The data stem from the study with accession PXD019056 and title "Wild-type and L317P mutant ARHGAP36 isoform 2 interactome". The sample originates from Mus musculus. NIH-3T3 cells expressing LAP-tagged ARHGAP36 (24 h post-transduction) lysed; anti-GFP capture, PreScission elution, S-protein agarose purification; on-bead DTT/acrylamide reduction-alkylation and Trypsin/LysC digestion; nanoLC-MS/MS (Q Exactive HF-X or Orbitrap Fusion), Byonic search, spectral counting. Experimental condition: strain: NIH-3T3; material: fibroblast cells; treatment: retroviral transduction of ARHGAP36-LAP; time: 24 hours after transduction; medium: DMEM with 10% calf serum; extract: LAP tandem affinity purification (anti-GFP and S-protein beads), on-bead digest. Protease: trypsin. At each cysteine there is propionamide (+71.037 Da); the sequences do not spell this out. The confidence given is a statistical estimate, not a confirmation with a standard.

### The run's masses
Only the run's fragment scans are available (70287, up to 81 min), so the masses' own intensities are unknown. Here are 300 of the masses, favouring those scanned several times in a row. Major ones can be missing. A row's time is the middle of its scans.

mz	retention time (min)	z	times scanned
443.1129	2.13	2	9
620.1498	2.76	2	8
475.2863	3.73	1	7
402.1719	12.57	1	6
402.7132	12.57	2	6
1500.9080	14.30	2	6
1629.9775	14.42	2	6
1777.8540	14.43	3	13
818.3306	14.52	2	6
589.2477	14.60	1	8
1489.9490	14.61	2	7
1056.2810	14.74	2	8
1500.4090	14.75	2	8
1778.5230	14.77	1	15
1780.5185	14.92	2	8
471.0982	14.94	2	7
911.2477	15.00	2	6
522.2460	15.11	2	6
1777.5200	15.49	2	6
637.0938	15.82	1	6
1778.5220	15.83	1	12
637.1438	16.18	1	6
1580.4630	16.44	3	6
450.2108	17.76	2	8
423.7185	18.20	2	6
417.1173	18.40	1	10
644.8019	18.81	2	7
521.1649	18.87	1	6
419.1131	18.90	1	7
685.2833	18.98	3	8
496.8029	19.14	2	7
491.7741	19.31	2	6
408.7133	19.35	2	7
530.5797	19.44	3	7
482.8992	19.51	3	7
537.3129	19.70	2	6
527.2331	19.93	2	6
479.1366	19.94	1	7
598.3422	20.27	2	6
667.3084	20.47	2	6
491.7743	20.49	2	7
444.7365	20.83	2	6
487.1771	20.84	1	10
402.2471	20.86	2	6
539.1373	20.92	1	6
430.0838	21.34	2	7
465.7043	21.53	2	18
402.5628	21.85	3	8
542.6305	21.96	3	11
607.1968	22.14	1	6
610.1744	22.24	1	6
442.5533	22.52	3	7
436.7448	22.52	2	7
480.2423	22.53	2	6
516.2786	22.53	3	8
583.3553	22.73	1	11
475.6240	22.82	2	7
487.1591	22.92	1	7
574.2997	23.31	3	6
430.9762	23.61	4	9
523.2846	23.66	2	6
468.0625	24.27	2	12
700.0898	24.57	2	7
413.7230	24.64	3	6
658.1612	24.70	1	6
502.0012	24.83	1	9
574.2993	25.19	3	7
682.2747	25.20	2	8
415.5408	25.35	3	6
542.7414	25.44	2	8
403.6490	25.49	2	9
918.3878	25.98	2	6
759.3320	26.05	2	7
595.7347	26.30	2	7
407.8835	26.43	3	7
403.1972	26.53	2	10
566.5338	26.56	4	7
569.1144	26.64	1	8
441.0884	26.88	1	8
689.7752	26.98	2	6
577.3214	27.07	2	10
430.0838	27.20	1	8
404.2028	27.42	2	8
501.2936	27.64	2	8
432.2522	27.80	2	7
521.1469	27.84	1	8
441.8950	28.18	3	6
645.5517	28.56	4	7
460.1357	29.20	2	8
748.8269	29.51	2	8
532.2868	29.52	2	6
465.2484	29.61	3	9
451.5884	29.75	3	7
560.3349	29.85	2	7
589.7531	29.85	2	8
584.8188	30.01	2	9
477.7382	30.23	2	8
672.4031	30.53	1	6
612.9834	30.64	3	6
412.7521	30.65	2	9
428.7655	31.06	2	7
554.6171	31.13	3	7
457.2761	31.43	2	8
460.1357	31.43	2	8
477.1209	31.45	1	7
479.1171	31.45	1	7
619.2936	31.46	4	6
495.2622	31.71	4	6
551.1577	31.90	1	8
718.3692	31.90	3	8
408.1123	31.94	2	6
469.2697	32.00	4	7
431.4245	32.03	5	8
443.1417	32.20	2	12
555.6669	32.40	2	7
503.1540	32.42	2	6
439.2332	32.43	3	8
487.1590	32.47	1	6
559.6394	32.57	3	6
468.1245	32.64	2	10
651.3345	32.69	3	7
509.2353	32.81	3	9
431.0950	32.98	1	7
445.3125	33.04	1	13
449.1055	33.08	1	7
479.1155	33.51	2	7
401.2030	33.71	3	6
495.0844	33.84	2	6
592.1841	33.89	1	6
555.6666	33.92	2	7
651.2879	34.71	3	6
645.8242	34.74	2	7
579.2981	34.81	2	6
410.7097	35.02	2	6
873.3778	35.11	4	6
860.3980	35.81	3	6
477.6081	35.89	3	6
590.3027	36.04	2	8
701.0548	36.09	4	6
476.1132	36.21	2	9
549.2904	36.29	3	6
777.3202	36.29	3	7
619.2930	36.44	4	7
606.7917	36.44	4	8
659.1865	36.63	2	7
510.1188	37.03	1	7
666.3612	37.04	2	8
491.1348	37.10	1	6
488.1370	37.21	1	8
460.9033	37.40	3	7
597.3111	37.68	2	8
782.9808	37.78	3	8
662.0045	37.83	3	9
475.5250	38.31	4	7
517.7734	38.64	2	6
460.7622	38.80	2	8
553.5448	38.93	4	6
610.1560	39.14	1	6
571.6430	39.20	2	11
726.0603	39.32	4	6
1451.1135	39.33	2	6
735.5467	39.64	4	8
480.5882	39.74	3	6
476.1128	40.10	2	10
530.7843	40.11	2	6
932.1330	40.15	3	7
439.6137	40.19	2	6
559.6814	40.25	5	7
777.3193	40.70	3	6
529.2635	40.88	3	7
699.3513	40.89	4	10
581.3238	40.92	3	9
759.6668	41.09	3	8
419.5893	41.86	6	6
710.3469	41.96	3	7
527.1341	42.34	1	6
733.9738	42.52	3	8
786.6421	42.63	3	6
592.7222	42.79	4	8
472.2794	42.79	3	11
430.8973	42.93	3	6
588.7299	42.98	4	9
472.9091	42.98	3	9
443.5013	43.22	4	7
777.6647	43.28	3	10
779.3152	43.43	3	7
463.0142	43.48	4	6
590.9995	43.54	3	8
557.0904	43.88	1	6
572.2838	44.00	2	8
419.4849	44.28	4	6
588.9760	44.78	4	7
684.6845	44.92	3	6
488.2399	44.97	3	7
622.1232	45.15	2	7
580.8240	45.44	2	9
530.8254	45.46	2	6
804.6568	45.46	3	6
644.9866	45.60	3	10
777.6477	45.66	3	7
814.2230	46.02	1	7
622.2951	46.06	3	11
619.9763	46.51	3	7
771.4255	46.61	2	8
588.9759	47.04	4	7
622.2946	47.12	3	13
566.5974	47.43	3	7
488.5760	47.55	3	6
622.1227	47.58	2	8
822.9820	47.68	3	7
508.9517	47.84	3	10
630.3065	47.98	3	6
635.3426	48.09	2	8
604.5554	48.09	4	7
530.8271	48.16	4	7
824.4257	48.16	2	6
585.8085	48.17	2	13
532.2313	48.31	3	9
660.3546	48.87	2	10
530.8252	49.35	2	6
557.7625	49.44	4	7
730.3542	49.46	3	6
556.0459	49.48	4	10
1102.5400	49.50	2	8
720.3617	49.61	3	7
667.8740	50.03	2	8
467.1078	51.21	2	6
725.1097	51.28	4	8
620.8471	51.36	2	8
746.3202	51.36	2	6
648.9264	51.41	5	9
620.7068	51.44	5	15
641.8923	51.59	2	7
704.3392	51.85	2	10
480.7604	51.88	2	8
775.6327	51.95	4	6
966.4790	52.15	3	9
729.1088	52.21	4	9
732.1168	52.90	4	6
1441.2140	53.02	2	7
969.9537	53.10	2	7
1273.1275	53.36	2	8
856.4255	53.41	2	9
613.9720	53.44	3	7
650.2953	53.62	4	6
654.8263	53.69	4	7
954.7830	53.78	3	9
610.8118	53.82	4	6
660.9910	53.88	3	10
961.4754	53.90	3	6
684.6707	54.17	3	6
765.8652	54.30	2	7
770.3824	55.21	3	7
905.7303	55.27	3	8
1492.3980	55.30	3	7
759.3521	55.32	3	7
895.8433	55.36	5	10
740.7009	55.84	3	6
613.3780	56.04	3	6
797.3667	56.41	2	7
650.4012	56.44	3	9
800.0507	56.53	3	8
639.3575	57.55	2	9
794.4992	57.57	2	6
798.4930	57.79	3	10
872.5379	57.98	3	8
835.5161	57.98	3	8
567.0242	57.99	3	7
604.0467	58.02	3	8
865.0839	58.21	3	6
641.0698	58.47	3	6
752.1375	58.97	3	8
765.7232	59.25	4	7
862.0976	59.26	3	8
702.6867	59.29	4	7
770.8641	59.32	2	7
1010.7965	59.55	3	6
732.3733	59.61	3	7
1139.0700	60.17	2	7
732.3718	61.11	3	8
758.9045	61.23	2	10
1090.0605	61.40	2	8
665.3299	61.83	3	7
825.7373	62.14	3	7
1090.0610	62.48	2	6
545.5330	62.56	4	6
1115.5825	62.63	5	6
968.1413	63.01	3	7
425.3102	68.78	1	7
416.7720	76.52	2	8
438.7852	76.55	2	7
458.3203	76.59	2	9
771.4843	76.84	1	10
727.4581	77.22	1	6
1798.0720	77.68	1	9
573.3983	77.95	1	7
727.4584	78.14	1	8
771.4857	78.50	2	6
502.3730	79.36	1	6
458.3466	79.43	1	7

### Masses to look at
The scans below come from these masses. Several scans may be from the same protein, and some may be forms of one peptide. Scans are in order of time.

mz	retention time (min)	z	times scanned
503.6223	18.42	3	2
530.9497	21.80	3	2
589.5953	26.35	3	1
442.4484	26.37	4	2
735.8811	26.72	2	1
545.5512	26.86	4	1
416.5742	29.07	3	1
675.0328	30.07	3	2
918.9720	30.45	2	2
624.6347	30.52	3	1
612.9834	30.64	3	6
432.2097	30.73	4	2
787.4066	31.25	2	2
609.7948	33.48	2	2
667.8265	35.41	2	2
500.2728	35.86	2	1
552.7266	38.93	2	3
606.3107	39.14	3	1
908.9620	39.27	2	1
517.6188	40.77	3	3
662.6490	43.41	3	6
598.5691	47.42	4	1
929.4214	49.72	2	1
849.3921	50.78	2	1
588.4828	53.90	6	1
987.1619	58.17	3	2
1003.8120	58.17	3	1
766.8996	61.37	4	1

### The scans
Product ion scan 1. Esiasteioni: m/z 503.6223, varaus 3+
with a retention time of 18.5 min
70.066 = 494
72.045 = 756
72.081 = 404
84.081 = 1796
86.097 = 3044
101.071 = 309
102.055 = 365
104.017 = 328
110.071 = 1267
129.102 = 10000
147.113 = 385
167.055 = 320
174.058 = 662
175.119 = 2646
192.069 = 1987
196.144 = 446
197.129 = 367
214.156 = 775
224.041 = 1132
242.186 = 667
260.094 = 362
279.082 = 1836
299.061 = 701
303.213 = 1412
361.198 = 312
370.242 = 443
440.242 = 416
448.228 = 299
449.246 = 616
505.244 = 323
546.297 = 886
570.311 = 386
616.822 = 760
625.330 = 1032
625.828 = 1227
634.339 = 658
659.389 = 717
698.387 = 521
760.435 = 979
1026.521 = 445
Fragment annotation: y(1)+ 175.12, y(2)+ 303.21, y(4)+ 546.30, y(6)+ 760.44, y(7)++ 449.25, y(8)+ 1026.52, y(9)++ 570.31, y(10)++ 634.34, y(11)++ 698.39, b(2)+ 242.19, b(3)+ 370.24, y(7)-H2O++ 440.24, y(10)-H2O++ 625.33, y(10)-NH3++ 625.83, K-NH3 immonium 84.08, L/I immonium 86.10, Q immonium 101.07, E immonium 102.06, H immonium 110.07
Best match: LKQIEHTLNEKR (prob. 0.99)

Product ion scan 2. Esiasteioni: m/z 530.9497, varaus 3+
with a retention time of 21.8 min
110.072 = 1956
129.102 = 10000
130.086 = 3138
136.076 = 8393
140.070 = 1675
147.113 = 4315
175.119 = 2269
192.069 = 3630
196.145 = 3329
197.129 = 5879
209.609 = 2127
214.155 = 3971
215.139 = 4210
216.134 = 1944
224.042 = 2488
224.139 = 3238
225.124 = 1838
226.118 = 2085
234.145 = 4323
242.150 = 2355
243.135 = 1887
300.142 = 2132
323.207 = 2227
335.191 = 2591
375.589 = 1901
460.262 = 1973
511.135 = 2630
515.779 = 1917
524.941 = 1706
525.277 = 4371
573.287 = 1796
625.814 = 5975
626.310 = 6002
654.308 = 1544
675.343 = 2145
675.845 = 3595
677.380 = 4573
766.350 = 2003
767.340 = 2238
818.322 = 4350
Fragment annotation: y(1)+ 147.11, y(2)+ 234.15, y(3)+ 335.19, y(6)+ 677.38, y(8)++ 460.26, y(11)++ 625.81, y(12)++ 675.34, b(2)+ 242.15, y(1)-H2O+ 129.10, y(1)-NH3+ 130.09, y(2)-H2O+ 216.13, y(9)-H2O++ 515.78, y(10)-H2O++ 573.29, b(2)-H2O+ 224.14, b(2)-NH3+ 225.12, b(3)-H2O+ 323.21, b(6)-H2O+ 654.31, a(2)+ 214.16, parent-H2O+++ 524.94, parent-NH3+++ 525.28, int LT-H2O 197.13, int LT 215.14, y(11)++ M+1 626.31
Best match: QLVSDENKTQLTSK (prob. 0.99)

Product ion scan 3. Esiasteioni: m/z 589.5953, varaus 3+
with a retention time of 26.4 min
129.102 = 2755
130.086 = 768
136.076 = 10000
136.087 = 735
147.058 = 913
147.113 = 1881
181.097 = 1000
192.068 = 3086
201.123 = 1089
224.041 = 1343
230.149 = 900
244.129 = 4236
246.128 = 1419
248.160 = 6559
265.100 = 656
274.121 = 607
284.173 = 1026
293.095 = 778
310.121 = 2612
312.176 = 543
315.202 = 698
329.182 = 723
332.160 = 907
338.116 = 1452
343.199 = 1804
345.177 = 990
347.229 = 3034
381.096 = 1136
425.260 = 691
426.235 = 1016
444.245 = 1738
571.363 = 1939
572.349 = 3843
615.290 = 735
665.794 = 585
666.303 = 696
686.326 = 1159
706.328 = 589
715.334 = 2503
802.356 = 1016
Fragment annotation: y(1)+ 147.11, y(2)+ 284.17, y(5)+ 615.29, y(6)+ 686.33, y(11)++ 665.79, y(12)++ 715.33, y(13)++ 802.36, b(2)+ 338.12, y(1)-H2O+ 129.10, y(1)-NH3+ 130.09, y(12)-H2O++ 706.33, a(2)+ 310.12, int EKA 329.18, Y immonium 136.08
Best match: YCVEEEEKAAEMHK (prob. 0.99)

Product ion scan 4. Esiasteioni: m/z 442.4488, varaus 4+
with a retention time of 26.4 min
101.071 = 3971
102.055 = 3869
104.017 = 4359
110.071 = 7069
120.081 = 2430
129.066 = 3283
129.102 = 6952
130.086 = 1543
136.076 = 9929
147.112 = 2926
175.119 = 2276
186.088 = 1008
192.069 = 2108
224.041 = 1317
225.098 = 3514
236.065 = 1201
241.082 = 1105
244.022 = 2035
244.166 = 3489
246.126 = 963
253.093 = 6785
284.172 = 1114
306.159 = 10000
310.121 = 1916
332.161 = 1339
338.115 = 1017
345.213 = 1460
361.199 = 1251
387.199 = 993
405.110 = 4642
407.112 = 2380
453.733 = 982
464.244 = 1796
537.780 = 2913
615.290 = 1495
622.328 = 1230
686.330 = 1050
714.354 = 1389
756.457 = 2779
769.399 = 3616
Same neutral mass as scan 3, in a different charge state and at about the same time. The peaks in common include that scan's b(2)+, y(1)+, y(2)+, y(5)+ and y(6)+.
Fragment annotation: y(1)+ 147.11, y(2)+ 284.17, y(5)+ 615.29, y(6)+ 686.33, b(2)+ 338.12, y(1)-H2O+ 129.10, y(1)-NH3+ 130.09, a(2)+ 310.12, E immonium 102.06, H immonium 110.07, Y immonium 136.08
Best match: YCVEEEEKAAEMHK (prob. 0.90)

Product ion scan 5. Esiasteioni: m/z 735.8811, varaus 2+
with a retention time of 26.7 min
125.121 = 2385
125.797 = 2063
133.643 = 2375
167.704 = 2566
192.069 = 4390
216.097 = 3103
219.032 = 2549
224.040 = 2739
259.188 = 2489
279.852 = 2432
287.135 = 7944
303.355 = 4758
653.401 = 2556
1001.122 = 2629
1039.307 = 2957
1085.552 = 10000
Fragment annotation: y(12)+ 1085.55, b(3)+ 216.10, b(4)+ 287.14
Best match: ASGAVPASQAADGLGAK (prob. 0.60)

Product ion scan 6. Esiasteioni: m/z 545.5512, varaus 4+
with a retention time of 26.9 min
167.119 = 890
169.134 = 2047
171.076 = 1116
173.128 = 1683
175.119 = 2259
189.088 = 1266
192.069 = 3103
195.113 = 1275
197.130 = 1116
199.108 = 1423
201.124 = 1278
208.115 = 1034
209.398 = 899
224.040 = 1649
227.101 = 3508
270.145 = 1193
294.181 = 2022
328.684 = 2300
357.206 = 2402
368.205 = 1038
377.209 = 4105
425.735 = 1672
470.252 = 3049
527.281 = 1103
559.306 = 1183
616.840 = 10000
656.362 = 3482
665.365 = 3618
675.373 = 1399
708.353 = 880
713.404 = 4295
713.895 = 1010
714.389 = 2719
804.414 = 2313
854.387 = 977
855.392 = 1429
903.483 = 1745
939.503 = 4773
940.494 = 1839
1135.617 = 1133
Fragment annotation: y(1)+ 175.12, y(7)+ 713.40, y(7)++ 357.21, y(9)+ 939.50, y(9)++ 470.25, y(11)+ 1135.62, y(12)++ 616.84, y(13)++ 665.37, y(14)++ 713.90, b(5)+ 559.31, b(6)+ 656.36, b(6)++ 328.68, b(7)++ 377.21, b(8)++ 425.74, b(7)-H2O++ 368.21, int PP-CO 167.12, int PV-CO 169.13, int ST-H2O 171.08, int ST 189.09, int PP 195.11, int PV 197.13, int EP-CO 199.11, int EP 227.10, int PPV 294.18
Best match: LKSTEPPPPPPVPEPANAGKR (prob. 0.90)

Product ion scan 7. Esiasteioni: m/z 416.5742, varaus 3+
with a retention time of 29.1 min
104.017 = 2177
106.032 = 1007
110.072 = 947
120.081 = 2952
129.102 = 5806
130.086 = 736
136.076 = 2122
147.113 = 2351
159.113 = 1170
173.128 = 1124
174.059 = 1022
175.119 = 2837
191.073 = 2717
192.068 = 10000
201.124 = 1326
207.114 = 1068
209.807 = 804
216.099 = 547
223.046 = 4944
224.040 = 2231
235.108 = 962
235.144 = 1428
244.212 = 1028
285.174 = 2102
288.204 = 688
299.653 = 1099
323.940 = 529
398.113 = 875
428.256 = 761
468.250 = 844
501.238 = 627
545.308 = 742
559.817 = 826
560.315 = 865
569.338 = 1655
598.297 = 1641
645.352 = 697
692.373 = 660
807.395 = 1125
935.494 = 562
Fragment annotation: y(1)+ 175.12, y(2)+ 288.20, y(4)+ 545.31, y(5)+ 692.37, y(6)+ 807.40, y(7)+ 935.49, y(7)++ 468.25, y(9)++ 560.32, F immonium 120.08
Best match: KALKDFEQLR (prob. 0.99)

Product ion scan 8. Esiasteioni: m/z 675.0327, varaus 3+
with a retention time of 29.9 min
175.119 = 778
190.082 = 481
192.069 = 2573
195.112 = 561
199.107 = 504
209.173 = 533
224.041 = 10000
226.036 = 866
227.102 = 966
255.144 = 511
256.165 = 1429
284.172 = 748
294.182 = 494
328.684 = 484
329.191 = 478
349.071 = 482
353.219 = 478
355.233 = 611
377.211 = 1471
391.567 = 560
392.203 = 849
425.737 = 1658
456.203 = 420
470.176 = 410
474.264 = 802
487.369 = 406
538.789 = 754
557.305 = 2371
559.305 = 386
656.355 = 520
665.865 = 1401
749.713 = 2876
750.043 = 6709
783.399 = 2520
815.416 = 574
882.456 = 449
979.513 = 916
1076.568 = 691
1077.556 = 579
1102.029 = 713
Against scan 6, this peptide measures about 156.10 Da lighter. Recurring here: scan 6's b(5)+, b(6)+, b(6)++, b(7)++ and b(8)++. Shifted by that mass, divided by the ion's charge: scan 6's y(7)+ to 557.31 (y(6)+ here), y(9)+ to 783.40 (y(8)+ here), y(9)++ to 392.20 (y(8)++ here), y(11)+ to 979.51 (y(10)+ here), y(12)++ to 538.79 (y(11)++ here).
Fragment annotation: y(4)++ 195.11, y(6)+ 557.31, y(8)+ 783.40, y(8)++ 392.20, y(9)+ 882.46, y(10)+ 979.51, y(11)+ 1076.57, y(11)++ 538.79, b(5)+ 559.31, b(6)+ 656.36, b(6)++ 328.68, b(7)++ 377.21, b(8)++ 425.74, b(9)++ 474.26, int PPV 294.18
Best match: LKSTEPPPPPPVPEPANAGK (prob. 0.99)

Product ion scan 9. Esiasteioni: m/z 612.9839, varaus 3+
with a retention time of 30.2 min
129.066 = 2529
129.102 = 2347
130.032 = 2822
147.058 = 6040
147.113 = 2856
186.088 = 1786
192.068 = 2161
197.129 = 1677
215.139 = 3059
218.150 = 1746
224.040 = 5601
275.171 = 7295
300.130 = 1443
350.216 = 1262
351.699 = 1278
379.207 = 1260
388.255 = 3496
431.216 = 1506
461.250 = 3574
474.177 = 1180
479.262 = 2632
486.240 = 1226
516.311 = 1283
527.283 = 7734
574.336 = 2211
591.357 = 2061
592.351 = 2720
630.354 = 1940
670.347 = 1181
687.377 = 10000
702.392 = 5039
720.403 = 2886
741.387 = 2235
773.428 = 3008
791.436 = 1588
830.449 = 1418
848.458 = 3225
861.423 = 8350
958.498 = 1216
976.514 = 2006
Fragment annotation: y(1)+ 147.11, y(2)+ 218.15, y(3)+ 275.17, y(4)+ 388.26, y(5)+ 516.31, y(6)+ 630.35, y(7)+ 687.38, y(8)+ 861.42, y(8)++ 431.22, b(4)+ 479.26, b(5)+ 592.35, b(6)+ 720.40, b(7)+ 791.44, b(8)+ 848.46, b(9)+ 976.51, y(1)-H2O+ 129.10, y(7)-NH3+ 670.35, b(4)-H2O+ 461.25, b(5)-H2O+ 574.34, b(6)-H2O+ 702.39, b(6)-H2O++ 351.70, b(7)-H2O+ 773.43, b(8)-H2O+ 830.45, b(9)-H2O+ 958.50, a(2)+ 215.14, int AG 129.07, int GQ 186.09, int GNQ 300.13, int IVH 350.22, int HIQ 379.21, int QCGN 474.18
Best match: EIVHIQAGQCGNQIGAK (prob. 0.50); EIVHLQAGQCGNQIGAK (prob. 0.50)

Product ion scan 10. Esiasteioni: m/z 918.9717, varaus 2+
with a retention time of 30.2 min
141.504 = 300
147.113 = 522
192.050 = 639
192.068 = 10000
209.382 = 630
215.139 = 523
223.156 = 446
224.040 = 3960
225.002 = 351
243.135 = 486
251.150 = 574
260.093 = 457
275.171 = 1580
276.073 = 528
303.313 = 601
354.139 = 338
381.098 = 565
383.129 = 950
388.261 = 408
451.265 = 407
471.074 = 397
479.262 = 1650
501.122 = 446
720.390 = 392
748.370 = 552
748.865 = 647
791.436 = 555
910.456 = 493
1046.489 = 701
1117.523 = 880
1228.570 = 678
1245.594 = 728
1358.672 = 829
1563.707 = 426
Fragment annotation: y(1)+ 147.11, y(3)+ 275.17, y(4)+ 388.26, y(10)+ 1046.49, y(11)+ 1117.52, y(12)+ 1245.59, y(13)+ 1358.67, y(14)++ 748.37, b(2)+ 243.14, b(4)+ 479.26, b(6)+ 720.39, b(7)+ 791.44, y(12)-NH3+ 1228.57, a(2)+ 215.14, a(4)+ 451.27, parent-NH3++ 910.46, y(14)++ M+1 748.87
Best match: EIVHIQAGQCGNQIGAK (prob. 0.50); EIVHLQAGQCGNQIGAK (prob. 0.50)

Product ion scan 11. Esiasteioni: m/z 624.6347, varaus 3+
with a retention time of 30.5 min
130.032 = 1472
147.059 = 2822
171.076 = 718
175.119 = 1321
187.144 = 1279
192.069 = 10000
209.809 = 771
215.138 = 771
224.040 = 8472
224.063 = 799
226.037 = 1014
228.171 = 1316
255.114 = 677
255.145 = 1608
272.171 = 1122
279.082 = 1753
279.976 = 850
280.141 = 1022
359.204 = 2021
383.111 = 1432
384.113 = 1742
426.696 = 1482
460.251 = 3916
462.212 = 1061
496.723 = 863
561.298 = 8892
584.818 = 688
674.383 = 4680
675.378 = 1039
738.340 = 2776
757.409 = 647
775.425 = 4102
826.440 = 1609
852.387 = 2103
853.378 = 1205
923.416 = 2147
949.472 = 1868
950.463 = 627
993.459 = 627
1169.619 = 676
Fragment annotation: y(1)+ 175.12, y(2)+ 272.17, y(3)+ 359.20, y(4)+ 460.25, y(5)+ 561.30, y(6)+ 674.38, y(7)+ 775.43, y(8)+ 949.47, b(3)+ 280.14, b(7)+ 738.34, b(8)+ 852.39, b(8)++ 426.70, b(9)+ 923.42, b(9)++ 462.21, y(2)-NH3+ 255.15, y(7)-H2O+ 757.41, int TL-CO 187.14, int TL 215.14
Best match: AAHTEDINACTLTTSPR (prob. 0.99)

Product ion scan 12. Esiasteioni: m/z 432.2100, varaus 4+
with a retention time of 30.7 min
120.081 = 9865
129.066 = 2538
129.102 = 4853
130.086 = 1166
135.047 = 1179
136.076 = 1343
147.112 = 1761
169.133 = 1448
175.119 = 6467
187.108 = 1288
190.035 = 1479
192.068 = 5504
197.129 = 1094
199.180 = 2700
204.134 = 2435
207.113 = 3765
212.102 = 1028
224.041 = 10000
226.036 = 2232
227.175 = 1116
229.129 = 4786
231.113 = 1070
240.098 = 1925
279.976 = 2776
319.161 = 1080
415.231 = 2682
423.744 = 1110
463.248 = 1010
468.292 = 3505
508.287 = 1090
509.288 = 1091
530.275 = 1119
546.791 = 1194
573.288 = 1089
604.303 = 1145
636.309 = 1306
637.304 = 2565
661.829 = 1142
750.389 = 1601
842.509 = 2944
Fragment annotation: y(1)+ 147.11, y(2)+ 204.13, y(3)+ 319.16, y(9)++ 546.79, y(10)++ 604.30, y(1)-H2O+ 129.10, y(1)-NH3+ 130.09, y(2)-NH3+ 187.11, b(2)-H2O+ 240.10, F immonium 120.08
Best match: EQFNDFRDLNKDGK (prob. 0.90)

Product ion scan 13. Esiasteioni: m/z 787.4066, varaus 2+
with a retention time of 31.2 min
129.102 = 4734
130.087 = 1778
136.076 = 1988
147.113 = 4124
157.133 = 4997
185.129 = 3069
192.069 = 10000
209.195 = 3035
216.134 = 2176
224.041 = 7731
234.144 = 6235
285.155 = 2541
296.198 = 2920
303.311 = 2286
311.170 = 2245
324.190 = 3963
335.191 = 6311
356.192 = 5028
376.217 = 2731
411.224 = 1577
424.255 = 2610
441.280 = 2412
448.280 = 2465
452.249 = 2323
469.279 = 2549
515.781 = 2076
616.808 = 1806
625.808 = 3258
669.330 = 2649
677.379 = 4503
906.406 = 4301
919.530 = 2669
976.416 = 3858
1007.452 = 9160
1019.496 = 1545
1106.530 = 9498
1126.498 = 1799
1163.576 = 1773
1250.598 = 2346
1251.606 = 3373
Relative to scan 2, this peptide measures about 17.03 Da lighter. Recurring here: scan 2's y(1)+, y(2)+, y(3)+, y(6)+ and y(11)++.
Fragment annotation: y(1)+ 147.11, y(2)+ 234.14, y(3)+ 335.19, y(4)+ 448.28, y(6)+ 677.38, y(8)+ 919.53, y(10)+ 1163.58, y(11)+ 1250.60, y(11)++ 625.81, b(3)+ 324.19, b(4)+ 411.22, y(1)-H2O+ 129.10, y(1)-NH3+ 130.09, y(2)-H2O+ 216.13, y(9)-H2O++ 515.78, y(11)-H2O++ 616.81, a(3)+ 296.20, y(11)+ M+1 1251.61
Best match: [Gln->pyro-Glu]-QLVSDENKTQLTSK (prob. 0.99)

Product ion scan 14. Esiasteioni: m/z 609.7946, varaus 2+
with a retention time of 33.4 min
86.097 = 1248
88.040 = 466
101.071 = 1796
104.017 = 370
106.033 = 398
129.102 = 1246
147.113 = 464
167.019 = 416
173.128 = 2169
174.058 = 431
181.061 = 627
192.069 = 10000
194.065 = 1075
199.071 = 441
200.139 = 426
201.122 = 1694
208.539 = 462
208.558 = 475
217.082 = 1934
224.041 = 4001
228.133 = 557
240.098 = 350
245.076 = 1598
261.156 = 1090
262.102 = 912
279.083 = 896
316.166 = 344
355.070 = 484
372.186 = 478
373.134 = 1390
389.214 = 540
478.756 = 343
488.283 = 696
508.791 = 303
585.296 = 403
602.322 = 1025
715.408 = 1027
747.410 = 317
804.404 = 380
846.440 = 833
Fragment annotation: y(1)+ 147.11, y(2)+ 261.16, y(3)+ 389.21, y(4)+ 488.28, y(5)+ 602.32, y(6)+ 715.41, b(2)+ 245.08, b(3)+ 373.13, y(1)-H2O+ 129.10, y(3)-NH3+ 372.19, y(5)-NH3+ 585.30, a(1)+ 88.04, a(2)+ 217.08, L/I immonium 86.10, Q immonium 101.07
Best match: DEQMLNVQNK (prob. 0.99)

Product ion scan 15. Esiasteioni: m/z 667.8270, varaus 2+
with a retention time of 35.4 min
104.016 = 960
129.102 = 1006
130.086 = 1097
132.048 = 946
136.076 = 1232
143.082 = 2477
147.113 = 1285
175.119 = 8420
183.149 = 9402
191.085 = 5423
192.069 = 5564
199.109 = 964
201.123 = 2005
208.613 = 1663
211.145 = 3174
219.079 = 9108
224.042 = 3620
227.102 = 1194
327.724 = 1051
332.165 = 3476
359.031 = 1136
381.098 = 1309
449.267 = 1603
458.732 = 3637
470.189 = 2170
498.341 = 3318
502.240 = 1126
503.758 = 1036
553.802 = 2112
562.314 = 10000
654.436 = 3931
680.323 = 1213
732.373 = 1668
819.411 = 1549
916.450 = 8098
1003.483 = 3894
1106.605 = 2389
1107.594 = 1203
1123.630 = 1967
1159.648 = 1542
Fragment annotation: y(1)+ 147.11, y(7)+ 732.37, y(8)+ 819.41, y(9)+ 916.45, y(9)++ 458.73, y(10)+ 1003.48, y(10)++ 502.24, b(2)+ 219.08, b(3)+ 332.17, y(1)-H2O+ 129.10, y(1)-NH3+ 130.09, a(2)+ 191.09
Best match: SMLSPSGSCGPIK (prob. 0.99)

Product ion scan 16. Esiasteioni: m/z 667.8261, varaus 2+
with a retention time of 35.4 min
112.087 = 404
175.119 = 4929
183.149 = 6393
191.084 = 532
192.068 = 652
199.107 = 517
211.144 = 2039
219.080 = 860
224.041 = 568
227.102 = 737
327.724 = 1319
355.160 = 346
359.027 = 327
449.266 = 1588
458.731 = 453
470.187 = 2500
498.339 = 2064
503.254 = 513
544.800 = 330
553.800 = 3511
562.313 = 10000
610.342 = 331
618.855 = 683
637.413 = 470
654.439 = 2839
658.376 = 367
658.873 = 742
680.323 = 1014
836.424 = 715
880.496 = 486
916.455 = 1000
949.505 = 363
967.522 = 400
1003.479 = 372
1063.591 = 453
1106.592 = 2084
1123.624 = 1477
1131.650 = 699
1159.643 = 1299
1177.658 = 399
The same precursor as scan 15 and at about the same time. The peaks in common include scan 15's b(2)+, y(9)+, y(9)++ and y(10)+.
Fragment annotation: y(9)+ 916.46, y(9)++ 458.73, y(10)+ 1003.48, b(2)+ 219.08, a(2)+ 191.08
Best match: SMLSPSGSCGPIK (prob. 0.90)

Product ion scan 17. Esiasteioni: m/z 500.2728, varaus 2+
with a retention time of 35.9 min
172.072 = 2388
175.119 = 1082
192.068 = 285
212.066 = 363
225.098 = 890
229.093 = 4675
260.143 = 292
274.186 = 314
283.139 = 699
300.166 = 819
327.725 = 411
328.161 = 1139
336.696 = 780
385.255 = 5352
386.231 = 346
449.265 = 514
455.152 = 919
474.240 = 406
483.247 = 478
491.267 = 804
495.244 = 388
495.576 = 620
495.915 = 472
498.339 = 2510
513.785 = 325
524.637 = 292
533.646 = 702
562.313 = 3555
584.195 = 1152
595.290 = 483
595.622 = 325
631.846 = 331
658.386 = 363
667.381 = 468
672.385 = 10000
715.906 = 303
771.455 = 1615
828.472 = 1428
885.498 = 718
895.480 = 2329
Fragment annotation: y(1)+ 175.12, y(3)+ 385.26, y(4)+ 498.34, y(7)+ 771.46, y(7)++ 386.23, parent-H2O++ 491.27
Best match: [Acetyl]-WAMALLPR (prob. 0.30)

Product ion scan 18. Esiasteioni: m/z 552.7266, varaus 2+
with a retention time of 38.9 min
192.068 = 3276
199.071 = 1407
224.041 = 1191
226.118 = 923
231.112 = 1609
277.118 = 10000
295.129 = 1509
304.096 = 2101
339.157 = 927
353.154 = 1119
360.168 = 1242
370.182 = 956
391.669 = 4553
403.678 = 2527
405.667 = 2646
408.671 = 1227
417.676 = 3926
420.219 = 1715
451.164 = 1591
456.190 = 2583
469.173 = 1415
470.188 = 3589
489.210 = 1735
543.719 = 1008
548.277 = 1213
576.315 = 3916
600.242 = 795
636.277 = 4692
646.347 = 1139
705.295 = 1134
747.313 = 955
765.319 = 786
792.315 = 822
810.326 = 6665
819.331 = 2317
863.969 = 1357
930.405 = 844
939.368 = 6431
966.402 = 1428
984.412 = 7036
Fragment annotation: y(2)+ 295.13, y(3)+ 469.17, y(7)+ 930.41, b(3)+ 360.17, b(4)+ 489.21, b(5)+ 636.28, b(6)+ 810.33, b(6)++ 405.67, b(7)+ 939.37, b(7)++ 470.19, y(2)-H2O+ 277.12, y(3)-H2O+ 451.16, b(6)-H2O+ 792.32, parent-H2O++ 543.72, int CE 304.10
Best match: CGKEFCEF (prob. 0.99)

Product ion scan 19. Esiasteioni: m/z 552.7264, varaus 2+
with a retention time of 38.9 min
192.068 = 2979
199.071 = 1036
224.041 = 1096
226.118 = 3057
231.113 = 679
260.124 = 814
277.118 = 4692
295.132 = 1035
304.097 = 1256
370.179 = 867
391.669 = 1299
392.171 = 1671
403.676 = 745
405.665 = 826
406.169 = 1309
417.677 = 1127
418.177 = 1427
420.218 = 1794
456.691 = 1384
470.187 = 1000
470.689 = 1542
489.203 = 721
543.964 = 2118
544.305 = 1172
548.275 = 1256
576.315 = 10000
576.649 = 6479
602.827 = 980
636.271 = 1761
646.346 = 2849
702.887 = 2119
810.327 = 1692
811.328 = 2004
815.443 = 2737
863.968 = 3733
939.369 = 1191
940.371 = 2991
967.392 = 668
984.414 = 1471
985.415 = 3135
The same precursor as scan 18 and at about the same time. The peaks in common include that scan's b(4)+, b(5)+, b(6)+, b(6)++, b(7)+, b(7)++ and y(2)+.
Fragment annotation: y(2)+ 295.13, b(4)+ 489.20, b(5)+ 636.27, b(6)+ 810.33, b(6)++ 405.67, b(7)+ 939.37, b(7)++ 470.19, y(2)-H2O+ 277.12, y(7)-H2O++ 456.69
Best match: CGKEFCEF (prob. 0.99)

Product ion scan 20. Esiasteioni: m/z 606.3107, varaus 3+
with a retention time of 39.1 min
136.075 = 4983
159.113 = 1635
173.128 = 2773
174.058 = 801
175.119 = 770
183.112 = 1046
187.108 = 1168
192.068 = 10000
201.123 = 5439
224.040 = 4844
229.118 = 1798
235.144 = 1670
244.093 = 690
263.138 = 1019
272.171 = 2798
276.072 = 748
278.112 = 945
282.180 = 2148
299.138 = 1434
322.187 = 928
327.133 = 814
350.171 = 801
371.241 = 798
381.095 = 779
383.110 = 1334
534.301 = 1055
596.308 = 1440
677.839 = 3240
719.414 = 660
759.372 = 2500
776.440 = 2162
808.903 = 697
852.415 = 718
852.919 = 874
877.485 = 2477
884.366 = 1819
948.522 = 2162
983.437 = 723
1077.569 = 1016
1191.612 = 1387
Fragment annotation: y(1)+ 175.12, y(2)+ 272.17, y(3)+ 371.24, y(4)+ 534.30, y(6)+ 719.41, y(7)+ 776.44, y(8)+ 877.49, y(9)+ 948.52, y(10)+ 1077.57, y(11)+ 1191.61, y(11)++ 596.31, y(12)++ 677.84, y(13)++ 759.37, y(14)++ 808.90, y(15)++ 852.42, b(2)+ 201.12, b(2)-H2O+ 183.11, b(3)-H2O+ 282.18, a(2)+ 173.13, int SV-CO 159.11, int SV 187.11, int VY-CO 235.14, int NE 244.09, int VY 263.14, int YN 278.11, int YY-CO 299.14, int YY 327.13, int SVY 350.17, Y immonium 136.08, y(15)++ M+1 852.92
Best match: ISVYYNEATGGKYVPR (prob. 0.99)

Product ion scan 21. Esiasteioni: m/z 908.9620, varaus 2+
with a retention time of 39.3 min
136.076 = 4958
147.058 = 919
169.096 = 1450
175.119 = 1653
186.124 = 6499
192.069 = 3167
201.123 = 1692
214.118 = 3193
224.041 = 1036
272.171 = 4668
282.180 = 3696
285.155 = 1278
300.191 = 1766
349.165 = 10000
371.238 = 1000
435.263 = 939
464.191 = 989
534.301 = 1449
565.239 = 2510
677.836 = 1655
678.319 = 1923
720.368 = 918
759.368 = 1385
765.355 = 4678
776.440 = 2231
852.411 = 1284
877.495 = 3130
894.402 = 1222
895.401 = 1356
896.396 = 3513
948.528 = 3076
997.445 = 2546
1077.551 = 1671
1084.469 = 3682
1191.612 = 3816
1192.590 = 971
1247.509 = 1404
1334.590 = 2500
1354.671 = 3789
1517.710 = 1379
Same neutral mass as scan 20, at another charge and at about the same time. Shared peaks include scan 20's y(7)+, y(8)+, y(9)+, y(10)+, y(11)+, y(12)++, y(13)++ and y(15)++.
Fragment annotation: y(1)+ 175.12, y(2)+ 272.17, y(3)+ 371.24, y(4)+ 534.30, y(7)+ 776.44, y(8)+ 877.50, y(9)+ 948.53, y(10)+ 1077.55, y(11)+ 1191.61, y(12)+ 1354.67, y(12)++ 677.84, y(13)+ 1517.71, y(13)++ 759.37, y(15)++ 852.41, b(2)+ 201.12, b(3)+ 300.19, b(3)-H2O+ 282.18, int GK 186.12, Y immonium 136.08
Best match: ISVYYNEATGGKYVPR (prob. 0.99)

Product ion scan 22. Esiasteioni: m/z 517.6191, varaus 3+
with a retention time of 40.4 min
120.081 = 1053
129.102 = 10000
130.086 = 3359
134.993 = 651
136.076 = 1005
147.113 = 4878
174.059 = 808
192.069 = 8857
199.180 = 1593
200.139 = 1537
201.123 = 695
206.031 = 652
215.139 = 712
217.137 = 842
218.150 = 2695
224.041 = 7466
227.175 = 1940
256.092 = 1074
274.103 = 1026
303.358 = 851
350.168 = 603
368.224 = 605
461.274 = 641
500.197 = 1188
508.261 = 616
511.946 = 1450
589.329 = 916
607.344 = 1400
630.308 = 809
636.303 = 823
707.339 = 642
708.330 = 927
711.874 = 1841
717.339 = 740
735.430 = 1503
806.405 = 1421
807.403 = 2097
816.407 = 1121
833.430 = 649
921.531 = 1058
Fragment annotation: y(1)+ 147.11, y(2)+ 218.15, y(5)+ 607.34, y(6)+ 735.43, y(6)++ 368.22, y(8)+ 921.53, y(8)++ 461.27, y(13)++ 711.87, b(6)+ 630.31, b(7)+ 717.34, b(8)+ 816.41, y(1)-H2O+ 129.10, y(1)-NH3+ 130.09, y(2)-H2O+ 200.14, y(2)-NH3+ 201.12, y(5)-H2O+ 589.33, b(7)-H2O++ 350.17, parent-NH3+++ 511.95, int GSE-H2O 256.09, int GSE 274.10, F immonium 120.08
Best match: KGSEVESVKEFLAK (prob. 0.99)

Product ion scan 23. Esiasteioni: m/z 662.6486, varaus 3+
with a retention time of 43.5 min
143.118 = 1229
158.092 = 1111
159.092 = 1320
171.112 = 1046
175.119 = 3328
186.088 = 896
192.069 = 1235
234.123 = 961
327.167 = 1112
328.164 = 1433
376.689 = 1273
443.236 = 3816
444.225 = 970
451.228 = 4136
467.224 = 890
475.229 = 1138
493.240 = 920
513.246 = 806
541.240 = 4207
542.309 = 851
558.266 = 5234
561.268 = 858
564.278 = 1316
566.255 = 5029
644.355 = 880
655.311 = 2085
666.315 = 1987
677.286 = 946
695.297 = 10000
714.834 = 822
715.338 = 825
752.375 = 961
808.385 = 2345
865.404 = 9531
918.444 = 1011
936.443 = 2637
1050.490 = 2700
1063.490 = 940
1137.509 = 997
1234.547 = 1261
Fragment annotation: y(1)+ 175.12, y(3)+ 451.23, y(4)+ 566.26, y(5)+ 695.30, y(6)+ 808.39, y(7)+ 865.40, y(10)+ 1137.51, y(11)+ 1234.55, y(12)++ 666.32, y(13)++ 714.83, b(2)++ 158.09, b(3)+ 444.23, b(4)+ 558.27, b(5)+ 655.31, b(5)++ 328.16, b(6)+ 752.38, b(6)++ 376.69, b(8)+ 936.44, b(9)+ 1050.49, b(10)++ 561.27, y(5)-H2O+ 677.29, b(4)-NH3+ 541.24, b(8)-H2O+ 918.44, int GL-CO 143.12, int GL 171.11, int NA 186.09, int PPSNA 467.22, int PPPSN 493.24, int PPPSNA 564.28, W immonium 159.09, y(13)++ M+1 715.34
Best match: KWENPPPSNAGLEDFER (prob. 0.99)

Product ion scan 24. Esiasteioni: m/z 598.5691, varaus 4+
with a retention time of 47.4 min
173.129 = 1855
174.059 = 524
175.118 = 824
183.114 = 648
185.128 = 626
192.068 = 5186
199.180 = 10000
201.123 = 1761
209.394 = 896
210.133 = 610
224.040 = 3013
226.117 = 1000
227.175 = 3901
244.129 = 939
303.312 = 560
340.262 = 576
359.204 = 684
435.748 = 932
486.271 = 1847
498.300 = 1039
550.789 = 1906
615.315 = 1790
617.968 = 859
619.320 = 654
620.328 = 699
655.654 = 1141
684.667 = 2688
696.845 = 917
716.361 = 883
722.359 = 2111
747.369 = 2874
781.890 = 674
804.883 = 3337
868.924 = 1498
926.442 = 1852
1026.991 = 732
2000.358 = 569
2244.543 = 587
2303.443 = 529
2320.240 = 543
Fragment annotation: y(1)+ 175.12, y(3)+ 359.20, y(8)++ 435.75, y(9)++ 486.27, y(10)++ 550.79, y(11)++ 615.32, y(12)++ 696.85, y(13)++ 747.37, y(14)++ 804.88, y(15)++ 868.92, y(16)++ 926.44, y(16)+++ 617.97, y(17)+++ 655.65, y(18)+++ 684.67, y(19)+++ 722.36, b(2)+ 227.18, b(3)+ 340.26, a(2)+ 199.18, int LS-CO 173.13, int LS-H2O 183.11, int LS 201.12, int DK 244.13
Best match: LILSLDKDTYEETGLQGRPSR (prob. 0.99)

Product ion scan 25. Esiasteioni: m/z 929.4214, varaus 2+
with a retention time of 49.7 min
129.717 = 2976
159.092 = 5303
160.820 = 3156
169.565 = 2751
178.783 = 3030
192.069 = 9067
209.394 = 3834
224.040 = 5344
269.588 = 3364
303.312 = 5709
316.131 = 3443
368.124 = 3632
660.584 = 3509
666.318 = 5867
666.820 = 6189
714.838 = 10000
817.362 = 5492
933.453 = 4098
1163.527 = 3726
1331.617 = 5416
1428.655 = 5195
Compared with scan 23, the neutral mass is about 128.10 Da lighter. Shared peaks include that scan's y(12)++ and y(13)++. Moved by the same mass: that scan's b(3)+ to 316.13 (b(2)+ here).
Fragment annotation: y(12)+ 1331.62, y(12)++ 666.32, y(13)+ 1428.66, y(13)++ 714.84, b(2)+ 316.13, b(11)+ 1163.53, W immonium 159.09, y(12)++ M+1 666.82
Best match: WENPPPSNAGLEDFER (prob. 0.90)

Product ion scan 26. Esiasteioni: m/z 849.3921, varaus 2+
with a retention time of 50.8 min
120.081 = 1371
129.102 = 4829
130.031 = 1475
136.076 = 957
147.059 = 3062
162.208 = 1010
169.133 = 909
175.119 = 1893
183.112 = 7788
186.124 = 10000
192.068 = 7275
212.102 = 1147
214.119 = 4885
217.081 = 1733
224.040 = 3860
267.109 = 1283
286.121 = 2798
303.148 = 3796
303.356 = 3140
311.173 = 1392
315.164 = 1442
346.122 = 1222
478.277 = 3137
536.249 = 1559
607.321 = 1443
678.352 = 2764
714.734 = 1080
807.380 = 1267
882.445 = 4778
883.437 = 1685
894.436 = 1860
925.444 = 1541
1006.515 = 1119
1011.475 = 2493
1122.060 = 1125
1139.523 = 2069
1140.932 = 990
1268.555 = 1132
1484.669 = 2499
Fragment annotation: y(1)+ 175.12, y(4)+ 478.28, y(5)+ 607.32, y(6)+ 678.35, y(8)+ 882.45, y(9)+ 1011.48, y(13)+ 1484.67, b(2)+ 214.12, b(3)+ 315.16, a(2)+ 186.12, int TDE 346.12, F immonium 120.08
Best match: NVTDEQEGFAEGFVR (prob. 0.99)

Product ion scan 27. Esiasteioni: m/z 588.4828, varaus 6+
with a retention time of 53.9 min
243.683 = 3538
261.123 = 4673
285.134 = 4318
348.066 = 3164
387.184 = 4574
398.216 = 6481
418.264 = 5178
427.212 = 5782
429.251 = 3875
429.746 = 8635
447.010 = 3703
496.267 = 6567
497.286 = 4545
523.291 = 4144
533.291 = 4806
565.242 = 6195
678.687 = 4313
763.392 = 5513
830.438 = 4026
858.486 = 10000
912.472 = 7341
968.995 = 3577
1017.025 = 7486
Fragment annotation: y(4)+ 418.26, y(5)+ 533.29, y(15)++ 830.44, y(18)++ 1017.03, y(21)+++ 763.39, b(3)+ 398.22, b(4)+ 497.29, int DVTA 387.18
Best match: IFHVTDNAVIKPGTPLYAAHFRPGQYVDVTAK (prob. 0.60)

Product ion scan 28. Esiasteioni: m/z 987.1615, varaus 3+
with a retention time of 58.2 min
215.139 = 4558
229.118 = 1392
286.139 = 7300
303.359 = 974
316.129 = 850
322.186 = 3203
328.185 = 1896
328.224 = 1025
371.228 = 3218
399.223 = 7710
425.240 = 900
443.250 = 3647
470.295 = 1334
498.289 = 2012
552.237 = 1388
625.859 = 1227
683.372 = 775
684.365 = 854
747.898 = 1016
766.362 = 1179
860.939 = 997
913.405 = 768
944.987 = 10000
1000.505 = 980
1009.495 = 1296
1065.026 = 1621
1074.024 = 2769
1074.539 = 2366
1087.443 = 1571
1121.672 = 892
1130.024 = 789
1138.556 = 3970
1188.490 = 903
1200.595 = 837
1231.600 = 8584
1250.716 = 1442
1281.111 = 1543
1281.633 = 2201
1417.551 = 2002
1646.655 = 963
Fragment annotation: y(9)+ 1121.67, y(10)+ 1250.72, y(10)++ 625.86, y(11)++ 683.37, y(12)++ 747.90, y(14)++ 860.94, y(16)++ 944.99, y(17)++ 1009.50, y(18)++ 1074.02, y(19)++ 1138.56, y(20)++ 1231.60, y(21)++ 1281.11, b(3)+ 286.14, b(4)+ 399.22, b(5)+ 498.29, b(6)+ 684.37, y(17)-H2O++ 1000.51, y(18)-H2O++ 1065.03, y(19)-NH3++ 1130.02, a(4)+ 371.23, a(5)+ 470.30, int DL 229.12, int WE 316.13, int VDL 328.19
Best match: AVDLVWEEEPAPEEDEPLLLQRPER (prob. 0.99)

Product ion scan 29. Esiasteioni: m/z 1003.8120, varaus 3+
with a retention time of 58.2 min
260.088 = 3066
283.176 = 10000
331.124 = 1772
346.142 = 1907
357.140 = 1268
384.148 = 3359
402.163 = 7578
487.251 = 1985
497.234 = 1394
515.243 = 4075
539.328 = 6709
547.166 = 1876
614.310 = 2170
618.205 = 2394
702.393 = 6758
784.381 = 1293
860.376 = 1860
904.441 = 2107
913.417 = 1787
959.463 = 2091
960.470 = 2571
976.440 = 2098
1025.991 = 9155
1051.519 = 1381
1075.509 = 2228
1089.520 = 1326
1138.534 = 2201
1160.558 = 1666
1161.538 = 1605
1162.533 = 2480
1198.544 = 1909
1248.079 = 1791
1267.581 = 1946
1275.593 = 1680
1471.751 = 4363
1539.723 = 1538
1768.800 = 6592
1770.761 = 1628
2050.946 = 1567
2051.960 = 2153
Fragment annotation: y(5)+ 539.33, y(6)+ 702.39, y(8)+ 904.44, y(9)+ 1051.52, y(10)+ 1138.53, y(11)+ 1267.58, y(15)+ 1768.80, y(18)+ 2050.95, y(18)++ 1025.99, y(19)++ 1075.51, y(21)++ 1198.54, y(22)++ 1248.08, b(3)+ 260.09, b(4)+ 331.12, b(5)+ 402.16, b(6)+ 515.24, b(7)+ 614.31, b(9)+ 860.38, b(10)+ 959.46, b(5)-H2O+ 384.15, b(6)-H2O+ 497.23, b(24)-H2O++ 1275.59, a(6)+ 487.25, int PGK 283.18, int VDM 346.14, y(18)+ M+1 2051.96
Best match: SGDAAIVDMVPGKPMCVESFSDYPPLGR (prob. 0.99)

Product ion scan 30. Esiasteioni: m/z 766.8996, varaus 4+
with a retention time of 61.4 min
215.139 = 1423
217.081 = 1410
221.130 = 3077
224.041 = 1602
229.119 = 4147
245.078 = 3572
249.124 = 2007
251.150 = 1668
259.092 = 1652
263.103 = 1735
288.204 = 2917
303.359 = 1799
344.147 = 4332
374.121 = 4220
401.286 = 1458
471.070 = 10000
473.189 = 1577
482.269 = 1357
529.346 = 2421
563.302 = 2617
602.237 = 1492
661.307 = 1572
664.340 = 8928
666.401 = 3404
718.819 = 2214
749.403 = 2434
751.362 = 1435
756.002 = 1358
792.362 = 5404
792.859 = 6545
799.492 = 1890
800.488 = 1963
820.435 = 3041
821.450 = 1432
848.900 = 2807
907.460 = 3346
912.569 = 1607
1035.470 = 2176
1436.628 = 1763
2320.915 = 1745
Fragment annotation: y(2)+ 288.20, y(4)+ 563.30, y(5)+ 664.34, y(7)+ 820.44, y(8)+ 907.46, b(2)+ 215.14
Best match: TLKLTTPTYGDLNHLVSATMSGVTTCLR (prob. 0.60)

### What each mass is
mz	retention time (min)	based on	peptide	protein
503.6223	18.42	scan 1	LKQIEHTLNEKR	Prkacb (or a close relative)
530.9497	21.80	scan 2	QLVSDENKTQLTSK	Mrpl3
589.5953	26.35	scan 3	YCVEEEEKAAEMHK	Gtf2i
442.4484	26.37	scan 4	YCVEEEEKAAEMHK	Gtf2i
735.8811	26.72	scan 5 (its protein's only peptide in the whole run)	ASGAVPASQAADGLGAK (uncertain)	Zbtb47, if the peptide is right (rests on one peptide)
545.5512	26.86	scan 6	LKSTEPPPPPPVPEPANAGKR	Gtf2i
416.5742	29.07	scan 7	KALKDFEQLR	Utp14a
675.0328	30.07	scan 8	LKSTEPPPPPPVPEPANAGK	Gtf2i
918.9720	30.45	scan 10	EIVHIQAGQCGNQIGAK (I or L uncertain)	Tubb5 (or a close relative)
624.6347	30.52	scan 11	AAHTEDINACTLTTSPR	Raf1
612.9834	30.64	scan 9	EIVHIQAGQCGNQIGAK (I or L uncertain)	Tubb5 (or a close relative)
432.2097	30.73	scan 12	EQFNDFRDLNKDGK	Rcn1
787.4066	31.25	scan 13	[Gln->pyro-Glu]-QLVSDENKTQLTSK	Mrpl3
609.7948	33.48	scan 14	DEQMLNVQNK	Tubb5 (or a close relative)
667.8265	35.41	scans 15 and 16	SMLSPSGSCGPIK	Gtf2i
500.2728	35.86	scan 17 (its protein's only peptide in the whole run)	[Acetyl]-WAMALLPR (only a guess)	Arhgap35, if the peptide is right (rests on one peptide)
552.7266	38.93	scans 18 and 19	CGKEFCEF	Prkacb
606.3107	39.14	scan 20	ISVYYNEATGGKYVPR	Tubb5
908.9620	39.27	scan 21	ISVYYNEATGGKYVPR	Tubb5
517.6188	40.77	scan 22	KGSEVESVKEFLAK	Prkacb
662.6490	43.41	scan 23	KWENPPPSNAGLEDFER	Prkacb
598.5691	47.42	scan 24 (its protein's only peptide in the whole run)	LILSLDKDTYEETGLQGRPSR	Rpp40 (rests on one peptide)
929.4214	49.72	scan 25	WENPPPSNAGLEDFER	Prkacb
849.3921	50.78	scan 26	NVTDEQEGFAEGFVR	Jun
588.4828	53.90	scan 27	IFHVTDNAVIKPGTPLYAAHFRPGQYVDVTAK (uncertain)	Mrpl3, if the peptide is right
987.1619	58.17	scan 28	AVDLVWEEEPAPEEDEPLLLQRPER	Utp14a
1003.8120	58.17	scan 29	SGDAAIVDMVPGKPMCVESFSDYPPLGR	Eef1a1
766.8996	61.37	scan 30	TLKLTTPTYGDLNHLVSATMSGVTTCLR (uncertain)	Tubb5 (or a close relative), if the peptide is right

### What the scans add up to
- Scans 1, 18, 19, 22, 23 and 25: 5 peptides of cAMP-dependent protein kinase catalytic subunit beta (Prkacb, P68181). These scans cover residues 9-22, 30-46, 83-94 and 344-351 of its 351 residues. 1 of the peptides could also come from a close relative.
- Scans 3, 4, 6, 8, 15 and 16: 4 peptides of General transcription factor II-I (Gtf2i, Q9ESZ8). These scans cover residues 79-92, 207-219 and 324-344 of its 998 residues.
- Scans 7 and 28: 2 peptides of U3 small nucleolar RNA-associated protein 14 homolog A (Utp14a, Q640M1). These scans cover residues 263-272 and 482-506 of its 767 residues.
- Scans 9, 10, 14, 20 and 21: 3 peptides of Tubulin beta-5 chain (Tubb5, P99024). These scans cover residues 3-19, 47-62 and 327-336 of its 444 residues. 2 of the peptides could also come from a close relative. Scan 30 may belong here too.